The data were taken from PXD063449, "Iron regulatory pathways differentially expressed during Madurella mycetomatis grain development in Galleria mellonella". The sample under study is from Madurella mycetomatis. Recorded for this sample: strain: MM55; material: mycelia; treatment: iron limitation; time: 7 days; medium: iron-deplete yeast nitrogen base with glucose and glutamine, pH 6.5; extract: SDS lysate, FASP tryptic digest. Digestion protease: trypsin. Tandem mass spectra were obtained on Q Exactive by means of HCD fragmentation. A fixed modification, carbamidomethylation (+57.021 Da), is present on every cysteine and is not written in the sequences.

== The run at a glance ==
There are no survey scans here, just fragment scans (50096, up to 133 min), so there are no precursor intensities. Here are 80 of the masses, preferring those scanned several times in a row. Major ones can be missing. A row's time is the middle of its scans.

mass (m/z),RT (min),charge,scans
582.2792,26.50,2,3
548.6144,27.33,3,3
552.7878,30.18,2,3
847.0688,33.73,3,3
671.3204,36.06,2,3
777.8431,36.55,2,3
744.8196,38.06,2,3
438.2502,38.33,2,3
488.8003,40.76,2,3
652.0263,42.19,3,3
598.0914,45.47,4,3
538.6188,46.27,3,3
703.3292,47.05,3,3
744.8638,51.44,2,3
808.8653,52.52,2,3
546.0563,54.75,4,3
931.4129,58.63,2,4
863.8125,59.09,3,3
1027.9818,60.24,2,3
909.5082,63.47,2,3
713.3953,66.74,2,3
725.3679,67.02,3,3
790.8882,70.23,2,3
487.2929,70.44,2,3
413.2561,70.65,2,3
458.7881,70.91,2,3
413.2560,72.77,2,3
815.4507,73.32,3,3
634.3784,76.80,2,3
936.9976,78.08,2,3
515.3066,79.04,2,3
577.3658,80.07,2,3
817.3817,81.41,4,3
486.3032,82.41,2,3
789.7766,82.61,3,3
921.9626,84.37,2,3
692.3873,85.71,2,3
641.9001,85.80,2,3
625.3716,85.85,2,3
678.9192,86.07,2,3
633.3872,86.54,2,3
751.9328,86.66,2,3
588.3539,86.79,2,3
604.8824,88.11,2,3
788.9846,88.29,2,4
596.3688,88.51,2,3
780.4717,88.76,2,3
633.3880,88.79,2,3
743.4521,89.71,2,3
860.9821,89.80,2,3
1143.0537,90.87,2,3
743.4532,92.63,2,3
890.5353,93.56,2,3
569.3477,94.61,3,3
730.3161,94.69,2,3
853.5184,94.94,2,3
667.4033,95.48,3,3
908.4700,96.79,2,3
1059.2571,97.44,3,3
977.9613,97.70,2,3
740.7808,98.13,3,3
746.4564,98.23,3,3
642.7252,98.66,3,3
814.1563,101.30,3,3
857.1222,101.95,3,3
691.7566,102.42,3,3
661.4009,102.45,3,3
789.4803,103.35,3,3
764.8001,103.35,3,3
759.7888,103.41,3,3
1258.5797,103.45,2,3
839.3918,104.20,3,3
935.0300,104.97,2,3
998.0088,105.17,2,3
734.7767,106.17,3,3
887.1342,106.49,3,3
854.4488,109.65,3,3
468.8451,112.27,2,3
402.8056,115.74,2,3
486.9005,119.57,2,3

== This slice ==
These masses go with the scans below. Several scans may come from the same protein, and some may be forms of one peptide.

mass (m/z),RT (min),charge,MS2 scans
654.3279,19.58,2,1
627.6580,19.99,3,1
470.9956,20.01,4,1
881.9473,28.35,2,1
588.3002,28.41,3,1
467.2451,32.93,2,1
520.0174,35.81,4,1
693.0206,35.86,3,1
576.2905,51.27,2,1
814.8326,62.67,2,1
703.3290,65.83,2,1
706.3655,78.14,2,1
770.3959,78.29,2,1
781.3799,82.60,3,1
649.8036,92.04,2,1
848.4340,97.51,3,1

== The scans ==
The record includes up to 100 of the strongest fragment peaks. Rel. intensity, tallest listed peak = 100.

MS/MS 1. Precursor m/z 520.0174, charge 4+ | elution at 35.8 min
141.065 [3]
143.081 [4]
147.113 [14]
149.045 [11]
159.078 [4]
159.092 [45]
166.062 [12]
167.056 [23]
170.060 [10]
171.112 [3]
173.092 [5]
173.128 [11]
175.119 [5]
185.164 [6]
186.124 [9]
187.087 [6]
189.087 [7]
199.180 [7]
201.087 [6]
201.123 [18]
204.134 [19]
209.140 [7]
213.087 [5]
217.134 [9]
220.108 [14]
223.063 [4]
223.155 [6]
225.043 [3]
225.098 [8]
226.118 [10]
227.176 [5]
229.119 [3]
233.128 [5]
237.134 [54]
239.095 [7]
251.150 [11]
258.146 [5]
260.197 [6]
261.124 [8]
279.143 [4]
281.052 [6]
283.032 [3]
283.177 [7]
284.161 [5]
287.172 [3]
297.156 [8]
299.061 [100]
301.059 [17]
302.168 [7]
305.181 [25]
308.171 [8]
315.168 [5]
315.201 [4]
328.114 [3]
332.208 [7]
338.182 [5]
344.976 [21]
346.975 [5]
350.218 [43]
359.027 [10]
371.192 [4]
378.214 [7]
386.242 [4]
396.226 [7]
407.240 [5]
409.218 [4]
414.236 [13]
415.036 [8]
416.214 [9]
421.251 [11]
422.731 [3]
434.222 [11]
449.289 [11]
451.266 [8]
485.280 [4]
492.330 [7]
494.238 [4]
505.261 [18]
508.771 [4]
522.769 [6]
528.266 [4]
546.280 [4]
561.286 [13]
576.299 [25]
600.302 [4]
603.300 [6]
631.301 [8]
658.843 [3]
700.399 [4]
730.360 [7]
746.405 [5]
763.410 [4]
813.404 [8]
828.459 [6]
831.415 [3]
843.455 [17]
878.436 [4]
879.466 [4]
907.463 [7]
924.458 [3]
Assignment: ADKVADVAHHVTAWAAETGK
How sure: 99%
Fragment matches: 147.113 y1+ | 159.078 a2+ | 159.092 imm. W | 186.124 y2-H2O+ | 204.134 y2+ | 287.172 a3+ | 297.156 b3-H2O+ | 305.181 y3+ | 308.171 internal-VAH | 315.168 b3+ | 338.182 internal-HVT | 386.242 a4+ | 396.226 b4-H2O+ | 409.218 internal-HVTA | 414.236 b4+ | 416.214 y4-H2O+ | 434.222 y4+ | 485.280 b5+ | 505.261 y5+ | 522.769 b10++ | 576.299 y6+ | 600.302 b6+ | 813.404 b16-H2O++ | 878.436 b17-NH3++ | 879.466 a9+ | 907.463 b9+

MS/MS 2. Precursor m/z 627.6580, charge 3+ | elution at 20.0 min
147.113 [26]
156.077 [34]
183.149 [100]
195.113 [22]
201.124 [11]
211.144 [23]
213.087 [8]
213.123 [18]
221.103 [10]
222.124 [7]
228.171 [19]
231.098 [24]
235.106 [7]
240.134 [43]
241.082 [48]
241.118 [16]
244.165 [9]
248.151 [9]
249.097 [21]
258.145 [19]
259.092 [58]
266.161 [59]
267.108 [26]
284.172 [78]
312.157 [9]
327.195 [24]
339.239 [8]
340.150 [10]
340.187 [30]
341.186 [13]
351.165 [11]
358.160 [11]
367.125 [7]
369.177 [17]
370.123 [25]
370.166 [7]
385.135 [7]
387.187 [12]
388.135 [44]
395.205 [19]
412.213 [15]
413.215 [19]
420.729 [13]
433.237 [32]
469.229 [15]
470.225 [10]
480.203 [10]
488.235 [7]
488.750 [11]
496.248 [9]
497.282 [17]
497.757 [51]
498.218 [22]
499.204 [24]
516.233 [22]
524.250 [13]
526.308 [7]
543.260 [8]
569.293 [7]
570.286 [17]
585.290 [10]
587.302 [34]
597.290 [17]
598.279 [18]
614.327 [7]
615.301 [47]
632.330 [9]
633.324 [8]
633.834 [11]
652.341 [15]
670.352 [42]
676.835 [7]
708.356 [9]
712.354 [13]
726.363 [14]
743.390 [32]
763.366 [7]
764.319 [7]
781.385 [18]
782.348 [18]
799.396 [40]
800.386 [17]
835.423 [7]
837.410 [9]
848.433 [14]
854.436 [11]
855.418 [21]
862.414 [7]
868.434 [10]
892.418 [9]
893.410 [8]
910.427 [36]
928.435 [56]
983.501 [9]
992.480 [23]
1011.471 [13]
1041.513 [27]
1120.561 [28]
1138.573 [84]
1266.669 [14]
Assignment: KEEEVKPIEEGSLEHK
How sure: 99%
Fragment matches: 147.113 y1+ | 183.149 internal-PI-CO | 201.124 internal-SL | 211.144 internal-PI | 228.171 internal-VK | 231.098 internal-EE-CO | 240.134 b2-H2O+ | 241.082 internal-EE-H2O | 241.118 b2-NH3+ | 249.097 internal-EH-H2O | 258.145 b2+ | 259.092 internal-EE | 266.161 y2-H2O+ | 267.108 internal-EH | 284.172 y2+ | 339.239 internal-KPI | 340.150 internal-EEV-H2O | 340.187 internal-PIE | 358.160 internal-EEV | 369.177 b3-H2O+ | 370.123 internal-EEE-H2O | 370.166 b3-NH3+ | 387.187 b3+ | 388.135 internal-EEE | 395.205 y3-H2O+ | 412.213 b7-NH3++ | 413.215 y3+ | 420.729 b7++ | 469.229 internal-PIEE | 488.235 a4+ | 498.218 b4-H2O+ | 499.204 b4-NH3+ | 516.233 b4+ | 587.302 a5+ | 597.290 b5-H2O+ | 598.279 b5-NH3+ | 615.301 b5+ | 633.834 y11++ | 652.341 y6-H2O+ | 670.352 y6+ | 726.363 b6-NH3+ | 743.390 b6+ | 781.385 y7-H2O+ | 799.396 y7+ | 868.434 y15-NH3++ | 910.427 y8-H2O+ | 928.435 y8+ | 1041.513 y9+ | 1120.561 y10-H2O+ | 1138.573 y10+ | 1266.669 y11+

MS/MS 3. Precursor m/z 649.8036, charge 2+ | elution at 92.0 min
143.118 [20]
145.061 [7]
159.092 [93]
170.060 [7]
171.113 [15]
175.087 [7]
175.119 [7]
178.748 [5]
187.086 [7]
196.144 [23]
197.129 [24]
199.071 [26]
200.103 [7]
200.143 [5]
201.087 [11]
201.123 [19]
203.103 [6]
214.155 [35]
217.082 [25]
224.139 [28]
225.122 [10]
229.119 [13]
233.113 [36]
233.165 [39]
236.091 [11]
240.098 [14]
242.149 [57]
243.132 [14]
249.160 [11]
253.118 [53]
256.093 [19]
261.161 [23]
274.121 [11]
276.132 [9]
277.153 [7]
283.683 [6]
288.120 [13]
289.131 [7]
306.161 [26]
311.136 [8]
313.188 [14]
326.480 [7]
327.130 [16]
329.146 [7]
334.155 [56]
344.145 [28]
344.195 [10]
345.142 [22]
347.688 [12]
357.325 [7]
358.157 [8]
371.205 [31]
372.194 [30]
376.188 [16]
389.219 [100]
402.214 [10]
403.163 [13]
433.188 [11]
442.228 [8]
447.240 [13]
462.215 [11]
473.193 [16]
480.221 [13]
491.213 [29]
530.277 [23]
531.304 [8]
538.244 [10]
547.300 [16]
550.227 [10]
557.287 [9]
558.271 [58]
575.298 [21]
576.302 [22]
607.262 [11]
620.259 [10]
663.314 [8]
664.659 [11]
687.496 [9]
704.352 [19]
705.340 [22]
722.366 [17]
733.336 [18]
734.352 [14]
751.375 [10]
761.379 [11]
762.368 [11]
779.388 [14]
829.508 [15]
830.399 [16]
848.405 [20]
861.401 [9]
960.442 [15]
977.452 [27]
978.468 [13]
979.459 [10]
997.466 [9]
Assignment: QLFWFGSEAVD
How sure: 99%
Fragment matches: 159.092 imm. W | 214.155 a2+ | 224.139 b2-H2O+ | 225.122 b2-NH3+ | 233.113 y2+ | 242.149 b2+ | 288.120 internal-SEA | 345.142 internal-GSEA | 371.205 b3-H2O+ | 372.194 b3-NH3+ | 389.219 b3+ | 447.240 internal-LFW | 538.244 internal-FWFG | 547.300 a4+ | 557.287 b4-H2O+ | 558.271 b4-NH3+ | 575.298 b4+ | 704.352 b5-H2O+ | 705.340 b5-NH3+ | 722.366 b5+ | 761.379 b6-H2O+ | 762.368 b6-NH3+ | 779.388 b6+ | 848.405 b7-H2O+ | 977.452 b8-H2O+

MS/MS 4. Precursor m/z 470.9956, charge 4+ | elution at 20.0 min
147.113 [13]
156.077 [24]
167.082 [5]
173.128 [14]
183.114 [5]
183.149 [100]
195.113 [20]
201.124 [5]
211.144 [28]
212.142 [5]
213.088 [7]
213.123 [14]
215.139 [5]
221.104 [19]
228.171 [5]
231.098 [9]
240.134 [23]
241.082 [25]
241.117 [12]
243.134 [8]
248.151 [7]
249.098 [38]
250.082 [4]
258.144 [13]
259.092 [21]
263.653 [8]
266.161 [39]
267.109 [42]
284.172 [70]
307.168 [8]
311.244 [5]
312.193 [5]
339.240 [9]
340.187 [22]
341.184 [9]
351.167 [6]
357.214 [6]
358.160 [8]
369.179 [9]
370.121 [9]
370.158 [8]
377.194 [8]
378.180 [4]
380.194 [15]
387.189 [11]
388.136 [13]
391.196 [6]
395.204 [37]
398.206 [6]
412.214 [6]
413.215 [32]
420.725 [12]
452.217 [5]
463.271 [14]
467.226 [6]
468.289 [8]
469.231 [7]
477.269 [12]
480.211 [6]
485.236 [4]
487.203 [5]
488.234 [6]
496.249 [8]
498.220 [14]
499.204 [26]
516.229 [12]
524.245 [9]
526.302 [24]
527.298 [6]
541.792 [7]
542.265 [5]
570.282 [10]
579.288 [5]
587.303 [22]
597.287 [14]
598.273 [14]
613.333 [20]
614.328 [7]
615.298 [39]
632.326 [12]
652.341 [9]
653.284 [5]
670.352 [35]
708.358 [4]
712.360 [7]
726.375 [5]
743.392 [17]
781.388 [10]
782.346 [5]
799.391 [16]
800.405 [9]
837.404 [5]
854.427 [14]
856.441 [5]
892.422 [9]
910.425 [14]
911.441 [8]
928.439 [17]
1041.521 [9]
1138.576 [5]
The same neutral mass as scan 2, at another charge and at about the same time. Shared peaks include that scan's y1+, y2+, y3+, y6+, y7+, y8+, y9+ and y10+.
Assignment: KEEEVKPIEEGSLEHK
How sure: 99%
Fragment matches: 147.113 y1+ | 173.128 internal-SL-CO | 183.114 internal-SL-H2O | 183.149 internal-PI-CO | 201.124 internal-SL | 211.144 internal-PI | 215.139 internal-IE-CO | 228.171 internal-VK | 231.098 internal-EE-CO | 240.134 b2-H2O+ | 241.082 internal-EE-H2O | 241.117 b2-NH3+ | 243.134 internal-IE | 249.098 internal-EH-H2O | 258.144 b2+ | 259.092 internal-EE | 263.653 y4++ | 266.161 y2-H2O+ | 267.109 internal-EH | 284.172 y2+ | 307.168 y5++ | 339.240 internal-KPI | 340.187 internal-PIE | 357.214 internal-EVK | 358.160 internal-EEV | 369.179 b3-H2O+ | 370.158 b3-NH3+ | 380.194 y10+++ | 387.189 b3+ | 388.136 internal-EEE | 391.196 y7-H2O++ | 395.204 y3-H2O+ | 412.214 b7-NH3++ | 413.215 y3+ | 420.725 b7++ | 467.226 internal-SLEH | 469.231 internal-PIEE | 477.269 b8++ | 487.203 internal-EEEV | 488.234 a4+ | 498.220 b4-H2O+ | 499.204 b4-NH3+ | 516.229 b4+ | 526.302 y4+ | 541.792 b9++ | 587.303 a5+ | 597.287 b5-H2O+ | 598.273 b5-NH3+ | 613.333 y5+ | 615.298 b5+ | 652.341 y6-H2O+ | 670.352 y6+ | 726.375 b6-NH3+ | 743.392 b6+ | 781.388 y7-H2O+ | 799.391 y7+ | 910.425 y8-H2O+ | 928.439 y8+ | 1041.521 y9+ | 1138.576 y10+

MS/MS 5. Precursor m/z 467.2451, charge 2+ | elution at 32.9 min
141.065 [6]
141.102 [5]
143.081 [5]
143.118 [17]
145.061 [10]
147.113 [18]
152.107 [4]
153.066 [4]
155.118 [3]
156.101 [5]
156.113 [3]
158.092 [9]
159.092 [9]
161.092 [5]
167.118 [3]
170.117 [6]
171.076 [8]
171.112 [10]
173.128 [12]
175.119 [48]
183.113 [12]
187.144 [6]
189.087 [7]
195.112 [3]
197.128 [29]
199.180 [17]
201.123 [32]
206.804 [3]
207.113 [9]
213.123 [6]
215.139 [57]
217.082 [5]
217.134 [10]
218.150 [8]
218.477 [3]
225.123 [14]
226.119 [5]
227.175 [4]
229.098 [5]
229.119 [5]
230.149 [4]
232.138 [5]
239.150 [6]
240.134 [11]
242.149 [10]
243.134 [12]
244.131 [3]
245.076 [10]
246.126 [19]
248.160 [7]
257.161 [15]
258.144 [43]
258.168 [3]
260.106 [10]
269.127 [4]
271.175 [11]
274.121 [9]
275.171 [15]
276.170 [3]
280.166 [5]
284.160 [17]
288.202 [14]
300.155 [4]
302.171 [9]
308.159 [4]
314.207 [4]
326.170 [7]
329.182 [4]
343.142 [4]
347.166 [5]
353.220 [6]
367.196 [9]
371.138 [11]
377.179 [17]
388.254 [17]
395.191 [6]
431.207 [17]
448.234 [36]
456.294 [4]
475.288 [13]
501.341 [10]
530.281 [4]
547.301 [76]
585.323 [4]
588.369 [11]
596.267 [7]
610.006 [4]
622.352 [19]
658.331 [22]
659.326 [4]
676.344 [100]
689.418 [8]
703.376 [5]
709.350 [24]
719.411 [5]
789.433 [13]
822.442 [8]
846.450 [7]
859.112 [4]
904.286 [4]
Assignment: SGLEVCLR
How sure: 99%
Fragment matches: 145.061 b2+ | 158.092 y1-NH3+ | 175.119 y1+ | 230.149 a3+ | 240.134 b3-H2O+ | 258.144 b3+ | 271.175 y2-NH3+ | 288.202 y2+ | 300.155 internal-GLE | 431.207 y3-NH3+ | 448.234 y3+ | 530.281 y4-NH3+ | 547.301 y4+ | 658.331 y5-H2O+ | 676.344 y5+ | 789.433 y6+ | 846.450 y7+

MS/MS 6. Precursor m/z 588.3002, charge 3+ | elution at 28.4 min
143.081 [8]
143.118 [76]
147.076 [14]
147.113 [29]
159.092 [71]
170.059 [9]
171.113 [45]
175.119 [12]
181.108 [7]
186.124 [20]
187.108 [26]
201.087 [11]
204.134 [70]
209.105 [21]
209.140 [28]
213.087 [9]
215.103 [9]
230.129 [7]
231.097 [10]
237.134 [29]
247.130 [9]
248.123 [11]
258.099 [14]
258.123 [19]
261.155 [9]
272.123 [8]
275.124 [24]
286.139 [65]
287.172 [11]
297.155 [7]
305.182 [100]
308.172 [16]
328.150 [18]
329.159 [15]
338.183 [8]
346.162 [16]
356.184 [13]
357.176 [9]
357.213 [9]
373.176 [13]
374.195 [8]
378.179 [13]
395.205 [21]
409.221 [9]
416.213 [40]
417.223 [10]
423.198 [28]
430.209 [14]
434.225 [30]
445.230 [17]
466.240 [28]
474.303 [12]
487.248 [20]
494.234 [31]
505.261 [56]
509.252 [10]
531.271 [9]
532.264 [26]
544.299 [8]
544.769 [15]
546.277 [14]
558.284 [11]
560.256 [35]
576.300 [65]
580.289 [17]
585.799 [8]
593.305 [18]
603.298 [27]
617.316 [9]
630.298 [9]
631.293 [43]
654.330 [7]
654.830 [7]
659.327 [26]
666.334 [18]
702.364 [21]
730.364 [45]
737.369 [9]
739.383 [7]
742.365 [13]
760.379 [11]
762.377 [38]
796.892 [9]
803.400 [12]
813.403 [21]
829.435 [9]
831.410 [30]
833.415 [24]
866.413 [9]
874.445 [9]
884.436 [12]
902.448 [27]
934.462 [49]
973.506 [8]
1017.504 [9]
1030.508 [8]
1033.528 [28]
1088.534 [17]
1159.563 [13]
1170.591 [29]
Compared with scan 1, this peptide measures about 314.16 Da lighter. The peaks in common include scan 1's y1+, y2+, y3+, y4+, y5+ and y6+. Shifted by that mass: that scan's b5+ to 171.113 (b2+ here), b6+ to 286.139 (b3+ here), b9+ to 593.305 (b6+ here).
Assignment: VADVAHHVTAWAAETGK
How sure: 99%
Fragment matches: 143.081 internal-AA | 143.118 a2+ | 147.113 y1+ | 159.092 imm. W | 171.113 b2+ | 186.124 y2-H2O+ | 187.108 y2-NH3+ | 201.087 internal-AE | 204.134 y2+ | 209.105 y4-NH3++ | 209.140 internal-HV-CO | 213.087 internal-ET-H2O | 215.103 internal-DV | 230.129 internal-AW-CO | 231.097 internal-ET | 237.134 internal-HV | 247.130 internal-HH-CO | 258.123 internal-AW | 272.123 internal-AAE | 275.124 internal-HH | 286.139 b3+ | 287.172 y3-H2O+ | 297.155 b6++ | 305.182 y3+ | 308.172 internal-VAH | 329.159 internal-AWA | 338.183 internal-HVT | 346.162 internal-AHH | 357.176 internal-ADVA | 373.176 y7-NH3++ | 374.195 internal-HHV | 409.221 internal-HVTA | 416.213 y4-H2O+ | 423.198 internal-DVAH | 430.209 internal-TAWA | 434.225 y4+ | 445.230 internal-VAHH | 487.248 y5-H2O+ | 505.261 y5+ | 558.284 y6-H2O+ | 576.300 y6+ | 585.799 y11++ | 593.305 b6+ | 654.330 y12++ | 654.830 y12++ 13C | 702.364 a7+ | 730.364 b7+ | 739.383 y14++ | 762.377 y7+ | 796.892 y15++ | 829.435 b8+ | 833.415 y8+ | 934.462 y9+ | 1033.528 y10+ | 1170.591 y11+

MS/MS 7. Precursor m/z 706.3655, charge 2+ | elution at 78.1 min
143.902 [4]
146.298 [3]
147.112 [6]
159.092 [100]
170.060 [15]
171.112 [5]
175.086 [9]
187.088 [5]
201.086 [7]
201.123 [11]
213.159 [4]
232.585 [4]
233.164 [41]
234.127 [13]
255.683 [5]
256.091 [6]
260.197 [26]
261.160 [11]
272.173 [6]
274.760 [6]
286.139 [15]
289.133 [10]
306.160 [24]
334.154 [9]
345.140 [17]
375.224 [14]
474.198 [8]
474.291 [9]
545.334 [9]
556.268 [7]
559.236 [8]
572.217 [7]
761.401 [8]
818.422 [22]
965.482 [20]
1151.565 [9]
Assignment: LFWFGSEAVDLK
How sure: 99%
Fragment matches: 147.112 y1+ | 159.092 imm. W | 171.112 internal-AV | 201.086 internal-EA | 233.164 a2+ | 260.197 y2+ | 261.160 b2+ | 286.139 internal-AVD | 306.160 internal-FW-CO | 334.154 internal-FW | 345.140 internal-GSEA | 375.224 y3+ | 474.291 y4+ | 545.334 y5+ | 761.401 y7+ | 818.422 y8+ | 965.482 y9+ | 1151.565 y10+

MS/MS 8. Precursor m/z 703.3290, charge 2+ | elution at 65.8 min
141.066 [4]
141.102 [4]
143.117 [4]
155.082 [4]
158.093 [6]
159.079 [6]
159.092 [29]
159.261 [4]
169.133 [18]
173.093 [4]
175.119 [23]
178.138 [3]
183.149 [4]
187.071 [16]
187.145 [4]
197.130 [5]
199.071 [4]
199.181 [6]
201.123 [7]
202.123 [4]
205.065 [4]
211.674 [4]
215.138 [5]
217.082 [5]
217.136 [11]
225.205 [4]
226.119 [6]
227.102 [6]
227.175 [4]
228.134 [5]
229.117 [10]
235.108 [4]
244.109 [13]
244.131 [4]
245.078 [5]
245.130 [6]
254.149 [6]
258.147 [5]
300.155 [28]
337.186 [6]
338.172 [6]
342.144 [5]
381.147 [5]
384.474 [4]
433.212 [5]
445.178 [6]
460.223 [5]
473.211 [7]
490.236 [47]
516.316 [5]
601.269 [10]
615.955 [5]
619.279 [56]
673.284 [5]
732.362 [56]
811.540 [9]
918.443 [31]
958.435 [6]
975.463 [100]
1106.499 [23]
Assignment: ADLMGWIEGGNSR
How sure: 99%
Fragment matches: 158.093 y1-NH3+ | 159.092 imm. W | 175.119 y1+ | 187.071 b2+ | 201.123 internal-DL-CO | 217.136 internal-LM-CO | 229.117 internal-DL | 244.109 internal-GW | 245.130 internal-LM | 300.155 b3+ | 433.212 y4+ | 473.211 y5-NH3+ | 490.236 y5+ | 601.269 y6-H2O+ | 619.279 y6+ | 732.362 y7+ | 918.443 y8+ | 958.435 y9-NH3+ | 975.463 y9+ | 1106.499 y10+

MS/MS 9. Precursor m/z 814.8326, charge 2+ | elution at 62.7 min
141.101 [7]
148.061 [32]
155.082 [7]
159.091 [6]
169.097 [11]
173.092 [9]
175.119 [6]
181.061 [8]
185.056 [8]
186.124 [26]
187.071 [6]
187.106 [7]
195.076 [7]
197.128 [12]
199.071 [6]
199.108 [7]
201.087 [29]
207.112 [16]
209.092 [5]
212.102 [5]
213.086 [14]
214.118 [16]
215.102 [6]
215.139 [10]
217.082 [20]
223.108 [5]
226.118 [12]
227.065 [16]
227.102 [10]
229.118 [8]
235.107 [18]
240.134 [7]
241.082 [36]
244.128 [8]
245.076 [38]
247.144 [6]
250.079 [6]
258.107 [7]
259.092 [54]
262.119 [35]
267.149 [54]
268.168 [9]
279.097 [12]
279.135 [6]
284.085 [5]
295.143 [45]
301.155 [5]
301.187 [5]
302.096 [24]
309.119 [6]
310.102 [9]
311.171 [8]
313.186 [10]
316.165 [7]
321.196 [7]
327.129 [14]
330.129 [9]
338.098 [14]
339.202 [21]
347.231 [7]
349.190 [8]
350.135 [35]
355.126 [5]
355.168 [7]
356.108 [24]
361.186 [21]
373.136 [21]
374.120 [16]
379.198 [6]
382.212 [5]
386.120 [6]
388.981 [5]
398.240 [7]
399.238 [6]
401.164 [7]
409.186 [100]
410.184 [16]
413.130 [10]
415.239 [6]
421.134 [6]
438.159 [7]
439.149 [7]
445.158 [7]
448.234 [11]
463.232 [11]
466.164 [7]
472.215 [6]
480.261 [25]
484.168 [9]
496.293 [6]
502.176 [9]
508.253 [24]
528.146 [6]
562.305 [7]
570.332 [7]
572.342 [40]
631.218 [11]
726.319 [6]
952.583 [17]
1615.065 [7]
Assignment: no reliable match

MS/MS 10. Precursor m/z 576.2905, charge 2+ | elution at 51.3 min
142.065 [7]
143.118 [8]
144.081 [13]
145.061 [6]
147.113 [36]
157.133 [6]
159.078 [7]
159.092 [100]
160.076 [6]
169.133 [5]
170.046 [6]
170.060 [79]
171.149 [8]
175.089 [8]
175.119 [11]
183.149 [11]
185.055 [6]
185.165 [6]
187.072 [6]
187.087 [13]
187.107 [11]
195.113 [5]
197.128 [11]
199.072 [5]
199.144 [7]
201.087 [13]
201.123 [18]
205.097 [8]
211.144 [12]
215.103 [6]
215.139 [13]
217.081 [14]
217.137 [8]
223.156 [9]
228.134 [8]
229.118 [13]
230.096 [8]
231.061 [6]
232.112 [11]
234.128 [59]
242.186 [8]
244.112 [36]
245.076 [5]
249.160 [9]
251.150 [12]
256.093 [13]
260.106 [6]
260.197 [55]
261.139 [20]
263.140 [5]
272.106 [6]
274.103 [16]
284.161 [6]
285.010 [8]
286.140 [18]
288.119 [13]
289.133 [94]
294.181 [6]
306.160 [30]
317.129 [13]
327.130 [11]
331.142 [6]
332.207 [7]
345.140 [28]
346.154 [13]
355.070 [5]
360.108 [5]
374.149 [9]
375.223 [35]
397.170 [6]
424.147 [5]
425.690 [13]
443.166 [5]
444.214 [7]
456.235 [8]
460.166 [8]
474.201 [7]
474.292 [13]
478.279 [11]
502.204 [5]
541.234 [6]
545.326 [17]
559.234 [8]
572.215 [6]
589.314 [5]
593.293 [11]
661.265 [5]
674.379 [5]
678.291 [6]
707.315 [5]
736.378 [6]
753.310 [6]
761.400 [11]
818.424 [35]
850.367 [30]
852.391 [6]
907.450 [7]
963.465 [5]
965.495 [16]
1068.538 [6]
Compared with scan 7, this peptide measures about 260.15 Da lighter. Recurring here: that scan's y1+, y2+, y3+, y4+, y5+, y7+, y8+ and y9+.
Assignment: WFGSEAVDLK
How sure: 99%
Fragment matches: 147.113 y1+ | 159.092 imm. W | 242.186 y2-H2O+ | 256.093 internal-GSE-H2O | 260.197 y2+ | 274.103 internal-GSE | 286.140 internal-AVD | 288.119 internal-SEA | 306.160 a2+ | 345.140 internal-GSEA | 375.223 y3+ | 474.292 y4+ | 545.326 y5+ | 674.379 y6+ | 678.291 b6+ | 761.400 y7+ | 818.424 y8+ | 965.495 y9+

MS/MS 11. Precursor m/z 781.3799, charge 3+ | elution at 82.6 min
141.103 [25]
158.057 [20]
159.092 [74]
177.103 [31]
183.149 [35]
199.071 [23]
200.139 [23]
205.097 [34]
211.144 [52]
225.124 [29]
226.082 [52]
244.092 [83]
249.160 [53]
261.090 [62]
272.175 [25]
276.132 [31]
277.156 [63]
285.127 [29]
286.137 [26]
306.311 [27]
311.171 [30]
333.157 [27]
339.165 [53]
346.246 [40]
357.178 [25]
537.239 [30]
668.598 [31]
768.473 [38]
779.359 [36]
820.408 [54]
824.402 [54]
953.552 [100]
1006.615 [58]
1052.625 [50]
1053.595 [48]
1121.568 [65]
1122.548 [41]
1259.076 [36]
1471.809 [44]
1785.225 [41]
Assignment: ENLAGFQQWFGMLTDEEKAK
How sure: 85%
Fragment matches: 159.092 imm. W | 200.139 y2-H2O+ | 226.082 b2-H2O+ | 244.092 b2+ | 333.157 internal-GFQ | 339.165 b3-H2O+ | 346.246 y3+ | 357.178 b3+ | 820.408 y7+

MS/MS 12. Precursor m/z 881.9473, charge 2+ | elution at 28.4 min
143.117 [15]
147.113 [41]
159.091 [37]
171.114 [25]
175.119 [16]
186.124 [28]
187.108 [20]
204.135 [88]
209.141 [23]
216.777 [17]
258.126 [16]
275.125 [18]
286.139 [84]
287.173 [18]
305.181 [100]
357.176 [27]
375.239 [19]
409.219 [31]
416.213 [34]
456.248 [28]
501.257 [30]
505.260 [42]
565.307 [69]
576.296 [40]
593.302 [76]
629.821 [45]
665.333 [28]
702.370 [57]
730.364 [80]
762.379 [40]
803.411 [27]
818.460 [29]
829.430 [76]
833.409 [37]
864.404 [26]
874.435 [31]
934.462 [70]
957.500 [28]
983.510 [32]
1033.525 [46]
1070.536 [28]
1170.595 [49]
Same neutral mass as scan 6, at another charge and at about the same time. Recurring here: that scan's y3+, y5+, y6+, y7+, y8+, y9+, y10+ and y11+.
Assignment: VADVAHHVTAWAAETGK
How sure: 99%
Fragment matches: 143.117 a2+ | 147.113 y1+ | 159.091 imm. W | 171.114 b2+ | 186.124 y2-H2O+ | 187.108 y2-NH3+ | 204.135 y2+ | 258.126 internal-AW | 275.125 internal-HH | 286.139 b3+ | 287.173 y3-H2O+ | 305.181 y3+ | 357.176 internal-ADVA | 409.219 internal-HVTA | 416.213 y4-H2O+ | 456.248 b5+ | 501.257 b10++ | 505.260 y5+ | 565.307 a6+ | 576.296 y6+ | 593.302 b6+ | 629.821 b12++ | 665.333 b13++ | 702.370 a7+ | 730.364 b7+ | 762.379 y7+ | 829.430 b8+ | 833.409 y8+ | 934.462 y9+ | 983.510 b10-H2O+ | 1033.525 y10+ | 1170.595 y11+

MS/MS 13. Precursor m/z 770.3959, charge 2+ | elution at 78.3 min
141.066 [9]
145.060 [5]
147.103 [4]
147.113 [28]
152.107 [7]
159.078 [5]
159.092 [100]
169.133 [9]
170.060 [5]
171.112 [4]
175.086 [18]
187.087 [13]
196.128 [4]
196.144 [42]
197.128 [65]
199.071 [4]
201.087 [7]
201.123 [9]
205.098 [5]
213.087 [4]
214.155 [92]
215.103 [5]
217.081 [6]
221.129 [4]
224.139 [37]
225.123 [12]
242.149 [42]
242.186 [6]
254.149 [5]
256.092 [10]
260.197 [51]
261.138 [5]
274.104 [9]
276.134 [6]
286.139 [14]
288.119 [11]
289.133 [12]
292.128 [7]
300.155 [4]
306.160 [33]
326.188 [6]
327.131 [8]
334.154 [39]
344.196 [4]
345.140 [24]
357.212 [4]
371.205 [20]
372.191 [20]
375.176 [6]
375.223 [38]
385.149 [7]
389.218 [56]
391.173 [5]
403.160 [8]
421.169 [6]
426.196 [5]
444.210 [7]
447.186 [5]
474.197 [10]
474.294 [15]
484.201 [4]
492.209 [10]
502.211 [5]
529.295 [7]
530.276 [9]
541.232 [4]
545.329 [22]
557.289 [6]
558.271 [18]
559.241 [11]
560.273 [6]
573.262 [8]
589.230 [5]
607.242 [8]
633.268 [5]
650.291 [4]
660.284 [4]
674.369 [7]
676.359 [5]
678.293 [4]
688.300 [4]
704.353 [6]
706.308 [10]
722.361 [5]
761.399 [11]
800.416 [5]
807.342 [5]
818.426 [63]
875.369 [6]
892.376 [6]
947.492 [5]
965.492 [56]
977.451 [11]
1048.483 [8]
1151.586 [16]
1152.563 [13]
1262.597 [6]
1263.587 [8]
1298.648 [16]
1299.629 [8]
Compared with scan 7, the neutral mass is about 128.06 Da heavier. Recurring here: scan 7's y1+, y2+, y3+, y4+, y5+, y7+, y8+ and y9+. Moved by the same mass: that scan's b2+ to 389.218 (b3+ here).
Assignment: QLFWFGSEAVDLK
How sure: 99%
Fragment matches: 145.060 internal-GS | 147.113 y1+ | 159.092 imm. W | 171.112 internal-AV | 199.071 internal-SE-H2O | 201.087 internal-EA | 205.098 internal-FG | 214.155 a2+ | 215.103 internal-VD | 217.081 internal-SE | 224.139 b2-H2O+ | 225.123 b2-NH3+ | 242.149 b2+ | 242.186 y2-H2O+ | 256.092 internal-GSE-H2O | 260.197 y2+ | 274.104 internal-GSE | 286.139 internal-AVD | 288.119 internal-SEA | 292.128 internal-FGS | 300.155 internal-EAV | 306.160 internal-FW-CO | 334.154 internal-FW | 345.140 internal-GSEA | 357.212 y3-H2O+ | 371.205 b3-H2O+ | 372.191 b3-NH3+ | 375.223 y3+ | 389.218 b3+ | 391.173 internal-WFG | 421.169 internal-FGSE | 474.294 y4+ | 545.329 y5+ | 557.289 b4-H2O+ | 558.271 b4-NH3+ | 674.369 y6+ | 704.353 b5-H2O+ | 722.361 b5+ | 761.399 y7+ | 800.416 y8-H2O+ | 818.426 y8+ | 947.492 y9-H2O+ | 965.492 y9+ | 977.451 b8-H2O+ | 1048.483 b9-H2O+ | 1298.648 y11+

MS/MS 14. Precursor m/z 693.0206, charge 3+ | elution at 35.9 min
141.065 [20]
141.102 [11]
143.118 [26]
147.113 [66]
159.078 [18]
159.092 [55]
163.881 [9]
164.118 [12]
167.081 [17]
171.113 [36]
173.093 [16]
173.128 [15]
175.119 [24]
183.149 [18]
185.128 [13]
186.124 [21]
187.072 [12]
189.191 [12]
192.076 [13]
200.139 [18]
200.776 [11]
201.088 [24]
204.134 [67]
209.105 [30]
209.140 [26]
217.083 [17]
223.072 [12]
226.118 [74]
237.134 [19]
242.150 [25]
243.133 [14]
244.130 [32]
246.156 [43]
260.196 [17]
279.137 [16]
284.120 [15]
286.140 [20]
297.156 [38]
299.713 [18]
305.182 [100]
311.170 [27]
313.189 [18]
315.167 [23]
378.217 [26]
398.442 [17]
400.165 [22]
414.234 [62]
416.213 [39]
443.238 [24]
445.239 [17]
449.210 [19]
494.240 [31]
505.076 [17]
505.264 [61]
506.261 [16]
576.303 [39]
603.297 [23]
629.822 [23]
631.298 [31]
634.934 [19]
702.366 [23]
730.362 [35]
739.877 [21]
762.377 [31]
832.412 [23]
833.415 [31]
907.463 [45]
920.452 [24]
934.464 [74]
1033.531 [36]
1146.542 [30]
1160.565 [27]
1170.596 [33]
The same neutral mass as scan 1, in a different charge state and at about the same time. Recurring here: that scan's b3+, b4+, b9+, y1+, y2+, y3+, y5+ and y6+.
Assignment: ADKVADVAHHVTAWAAETGK
How sure: 99%
Fragment matches: 143.118 internal-VA-CO | 147.113 y1+ | 159.078 a2+ | 159.092 imm. W | 171.113 internal-VA | 173.093 internal-TA | 186.124 y2-H2O+ | 187.072 b2+ | 201.088 internal-AE | 204.134 y2+ | 209.105 y4-NH3++ | 209.140 internal-HV-CO | 237.134 internal-HV | 244.130 y5-H2O++ | 286.140 internal-VAD | 297.156 b3-H2O+ | 305.182 y3+ | 315.167 b3+ | 414.234 b4+ | 416.213 y4-H2O+ | 505.264 y5+ | 576.303 y6+ | 762.377 y7+ | 832.412 y16++ | 833.415 y8+ | 907.463 b9+ | 934.464 y9+ | 1033.531 y10+ | 1170.596 y11+

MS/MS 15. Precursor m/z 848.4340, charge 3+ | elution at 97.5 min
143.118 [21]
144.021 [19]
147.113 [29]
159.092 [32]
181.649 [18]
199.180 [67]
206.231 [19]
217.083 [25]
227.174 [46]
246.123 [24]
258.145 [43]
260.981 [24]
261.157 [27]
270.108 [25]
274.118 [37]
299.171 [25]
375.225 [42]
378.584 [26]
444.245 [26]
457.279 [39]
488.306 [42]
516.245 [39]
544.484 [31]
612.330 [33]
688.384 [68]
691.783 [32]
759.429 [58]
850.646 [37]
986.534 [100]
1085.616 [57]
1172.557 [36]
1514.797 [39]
Assignment: LLSWEIEDNAASEVGGLAAELVEK
How sure: 90%
Fragment matches: 147.113 y1+ | 159.092 imm. W | 199.180 a2+ | 217.083 internal-SE | 227.174 b2+ | 246.123 internal-SW-CO | 258.145 y2-H2O+ | 274.118 internal-SW | 299.171 internal-GGLA | 375.225 y3+ | 488.306 y4+ | 516.245 internal-LSWE | 688.384 y6+ | 759.429 y7+ | 986.534 y10+ | 1085.616 y11+

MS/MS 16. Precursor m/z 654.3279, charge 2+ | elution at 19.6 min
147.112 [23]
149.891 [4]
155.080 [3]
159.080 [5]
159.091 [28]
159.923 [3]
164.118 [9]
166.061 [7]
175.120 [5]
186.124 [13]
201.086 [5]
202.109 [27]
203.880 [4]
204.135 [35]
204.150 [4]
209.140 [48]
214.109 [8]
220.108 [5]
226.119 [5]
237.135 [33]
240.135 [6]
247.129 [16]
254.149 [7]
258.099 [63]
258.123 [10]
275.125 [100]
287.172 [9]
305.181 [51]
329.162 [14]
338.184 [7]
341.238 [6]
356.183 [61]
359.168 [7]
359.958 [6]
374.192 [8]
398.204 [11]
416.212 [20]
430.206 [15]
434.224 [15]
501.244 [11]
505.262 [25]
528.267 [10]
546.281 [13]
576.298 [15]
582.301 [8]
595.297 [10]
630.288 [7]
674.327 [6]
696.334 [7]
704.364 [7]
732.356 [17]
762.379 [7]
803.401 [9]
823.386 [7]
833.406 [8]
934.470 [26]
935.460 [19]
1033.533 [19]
Compared with scan 6, the neutral mass is about 455.24 Da lighter. Shared peaks include scan 6's y3+, y4+, y5+, y6+, y7+, y8+, y9+ and y10+. Moved by the same mass: that scan's b7+ to 275.125 (b2+ here), b8+ to 374.192 (b3+ here).
Assignment: HHVTAWAAETGK
How sure: 99%
Fragment matches: 147.112 y1+ | 159.091 imm. W | 186.124 y2-H2O+ | 201.086 internal-AE | 204.135 y2+ | 209.140 internal-HV-CO | 237.135 internal-HV | 247.129 a2+ | 258.123 internal-AW | 275.125 b2+ | 287.172 y3-H2O+ | 305.181 y3+ | 329.162 internal-AWA | 338.184 internal-HVT | 356.183 b3-H2O+ | 374.192 b3+ | 416.212 y4-H2O+ | 430.206 internal-TAWA | 434.224 y4+ | 505.262 y5+ | 528.267 b5-H2O+ | 546.281 b5+ | 576.298 y6+ | 704.364 a6+ | 732.356 b6+ | 762.379 y7+ | 803.401 b7+ | 833.406 y8+ | 934.470 y9+ | 1033.533 y10+

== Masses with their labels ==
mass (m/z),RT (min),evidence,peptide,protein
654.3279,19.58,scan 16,HHVTAWAAETGK,PH domain-containing protein (A0A175VVQ1)
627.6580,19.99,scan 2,KEEEVKPIEEGSLEHK,PH domain-containing protein (A0A175VVQ1)
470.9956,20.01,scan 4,KEEEVKPIEEGSLEHK,PH domain-containing protein (A0A175VVQ1)
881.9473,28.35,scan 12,VADVAHHVTAWAAETGK,PH domain-containing protein (A0A175VVQ1)
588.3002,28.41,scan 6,VADVAHHVTAWAAETGK,PH domain-containing protein (A0A175VVQ1)
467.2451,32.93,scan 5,SGLEVCLR,Importin subunit beta-5 (A0A175WBV6)
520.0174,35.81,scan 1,ADKVADVAHHVTAWAAETGK,PH domain-containing protein (A0A175VVQ1)
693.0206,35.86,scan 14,ADKVADVAHHVTAWAAETGK,PH domain-containing protein (A0A175VVQ1)
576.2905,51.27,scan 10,WFGSEAVDLK,PH domain-containing protein (A0A175VVQ1)
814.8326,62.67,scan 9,no label,-
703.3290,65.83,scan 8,ADLMGWIEGGNSR,Importin subunit beta-5 (A0A175WBV6)
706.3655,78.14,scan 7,LFWFGSEAVDLK,PH domain-containing protein (A0A175VVQ1)
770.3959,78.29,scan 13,QLFWFGSEAVDLK,PH domain-containing protein (A0A175VVQ1)
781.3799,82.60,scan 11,ENLAGFQQWFGMLTDEEKAK,Importin subunit beta-5 (A0A175WBV6)
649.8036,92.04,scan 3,QLFWFGSEAVD,PH domain-containing protein (A0A175VVQ1)
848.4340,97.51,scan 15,LLSWEIEDNAASEVGGLAAELVEK,Importin subunit beta-5 (A0A175WBV6)

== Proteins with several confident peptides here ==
- Scans 1, 2, 3, 4, 6, 7, 10, 12, 13, 14 and 16: 8 peptides of PH domain-containing protein (MMYC01_201782, A0A175VVQ1). These scans cover residues 79-94, 109-121 and 128-147 of its 589 residues.
- Scans 5, 8, 11 and 15: 4 peptides of Importin subunit beta-5 (MMYC01_201569, A0A175WBV6). These scans cover residues 736-743, 748-771, 968-980 and 1000-1019 of its 1026 residues.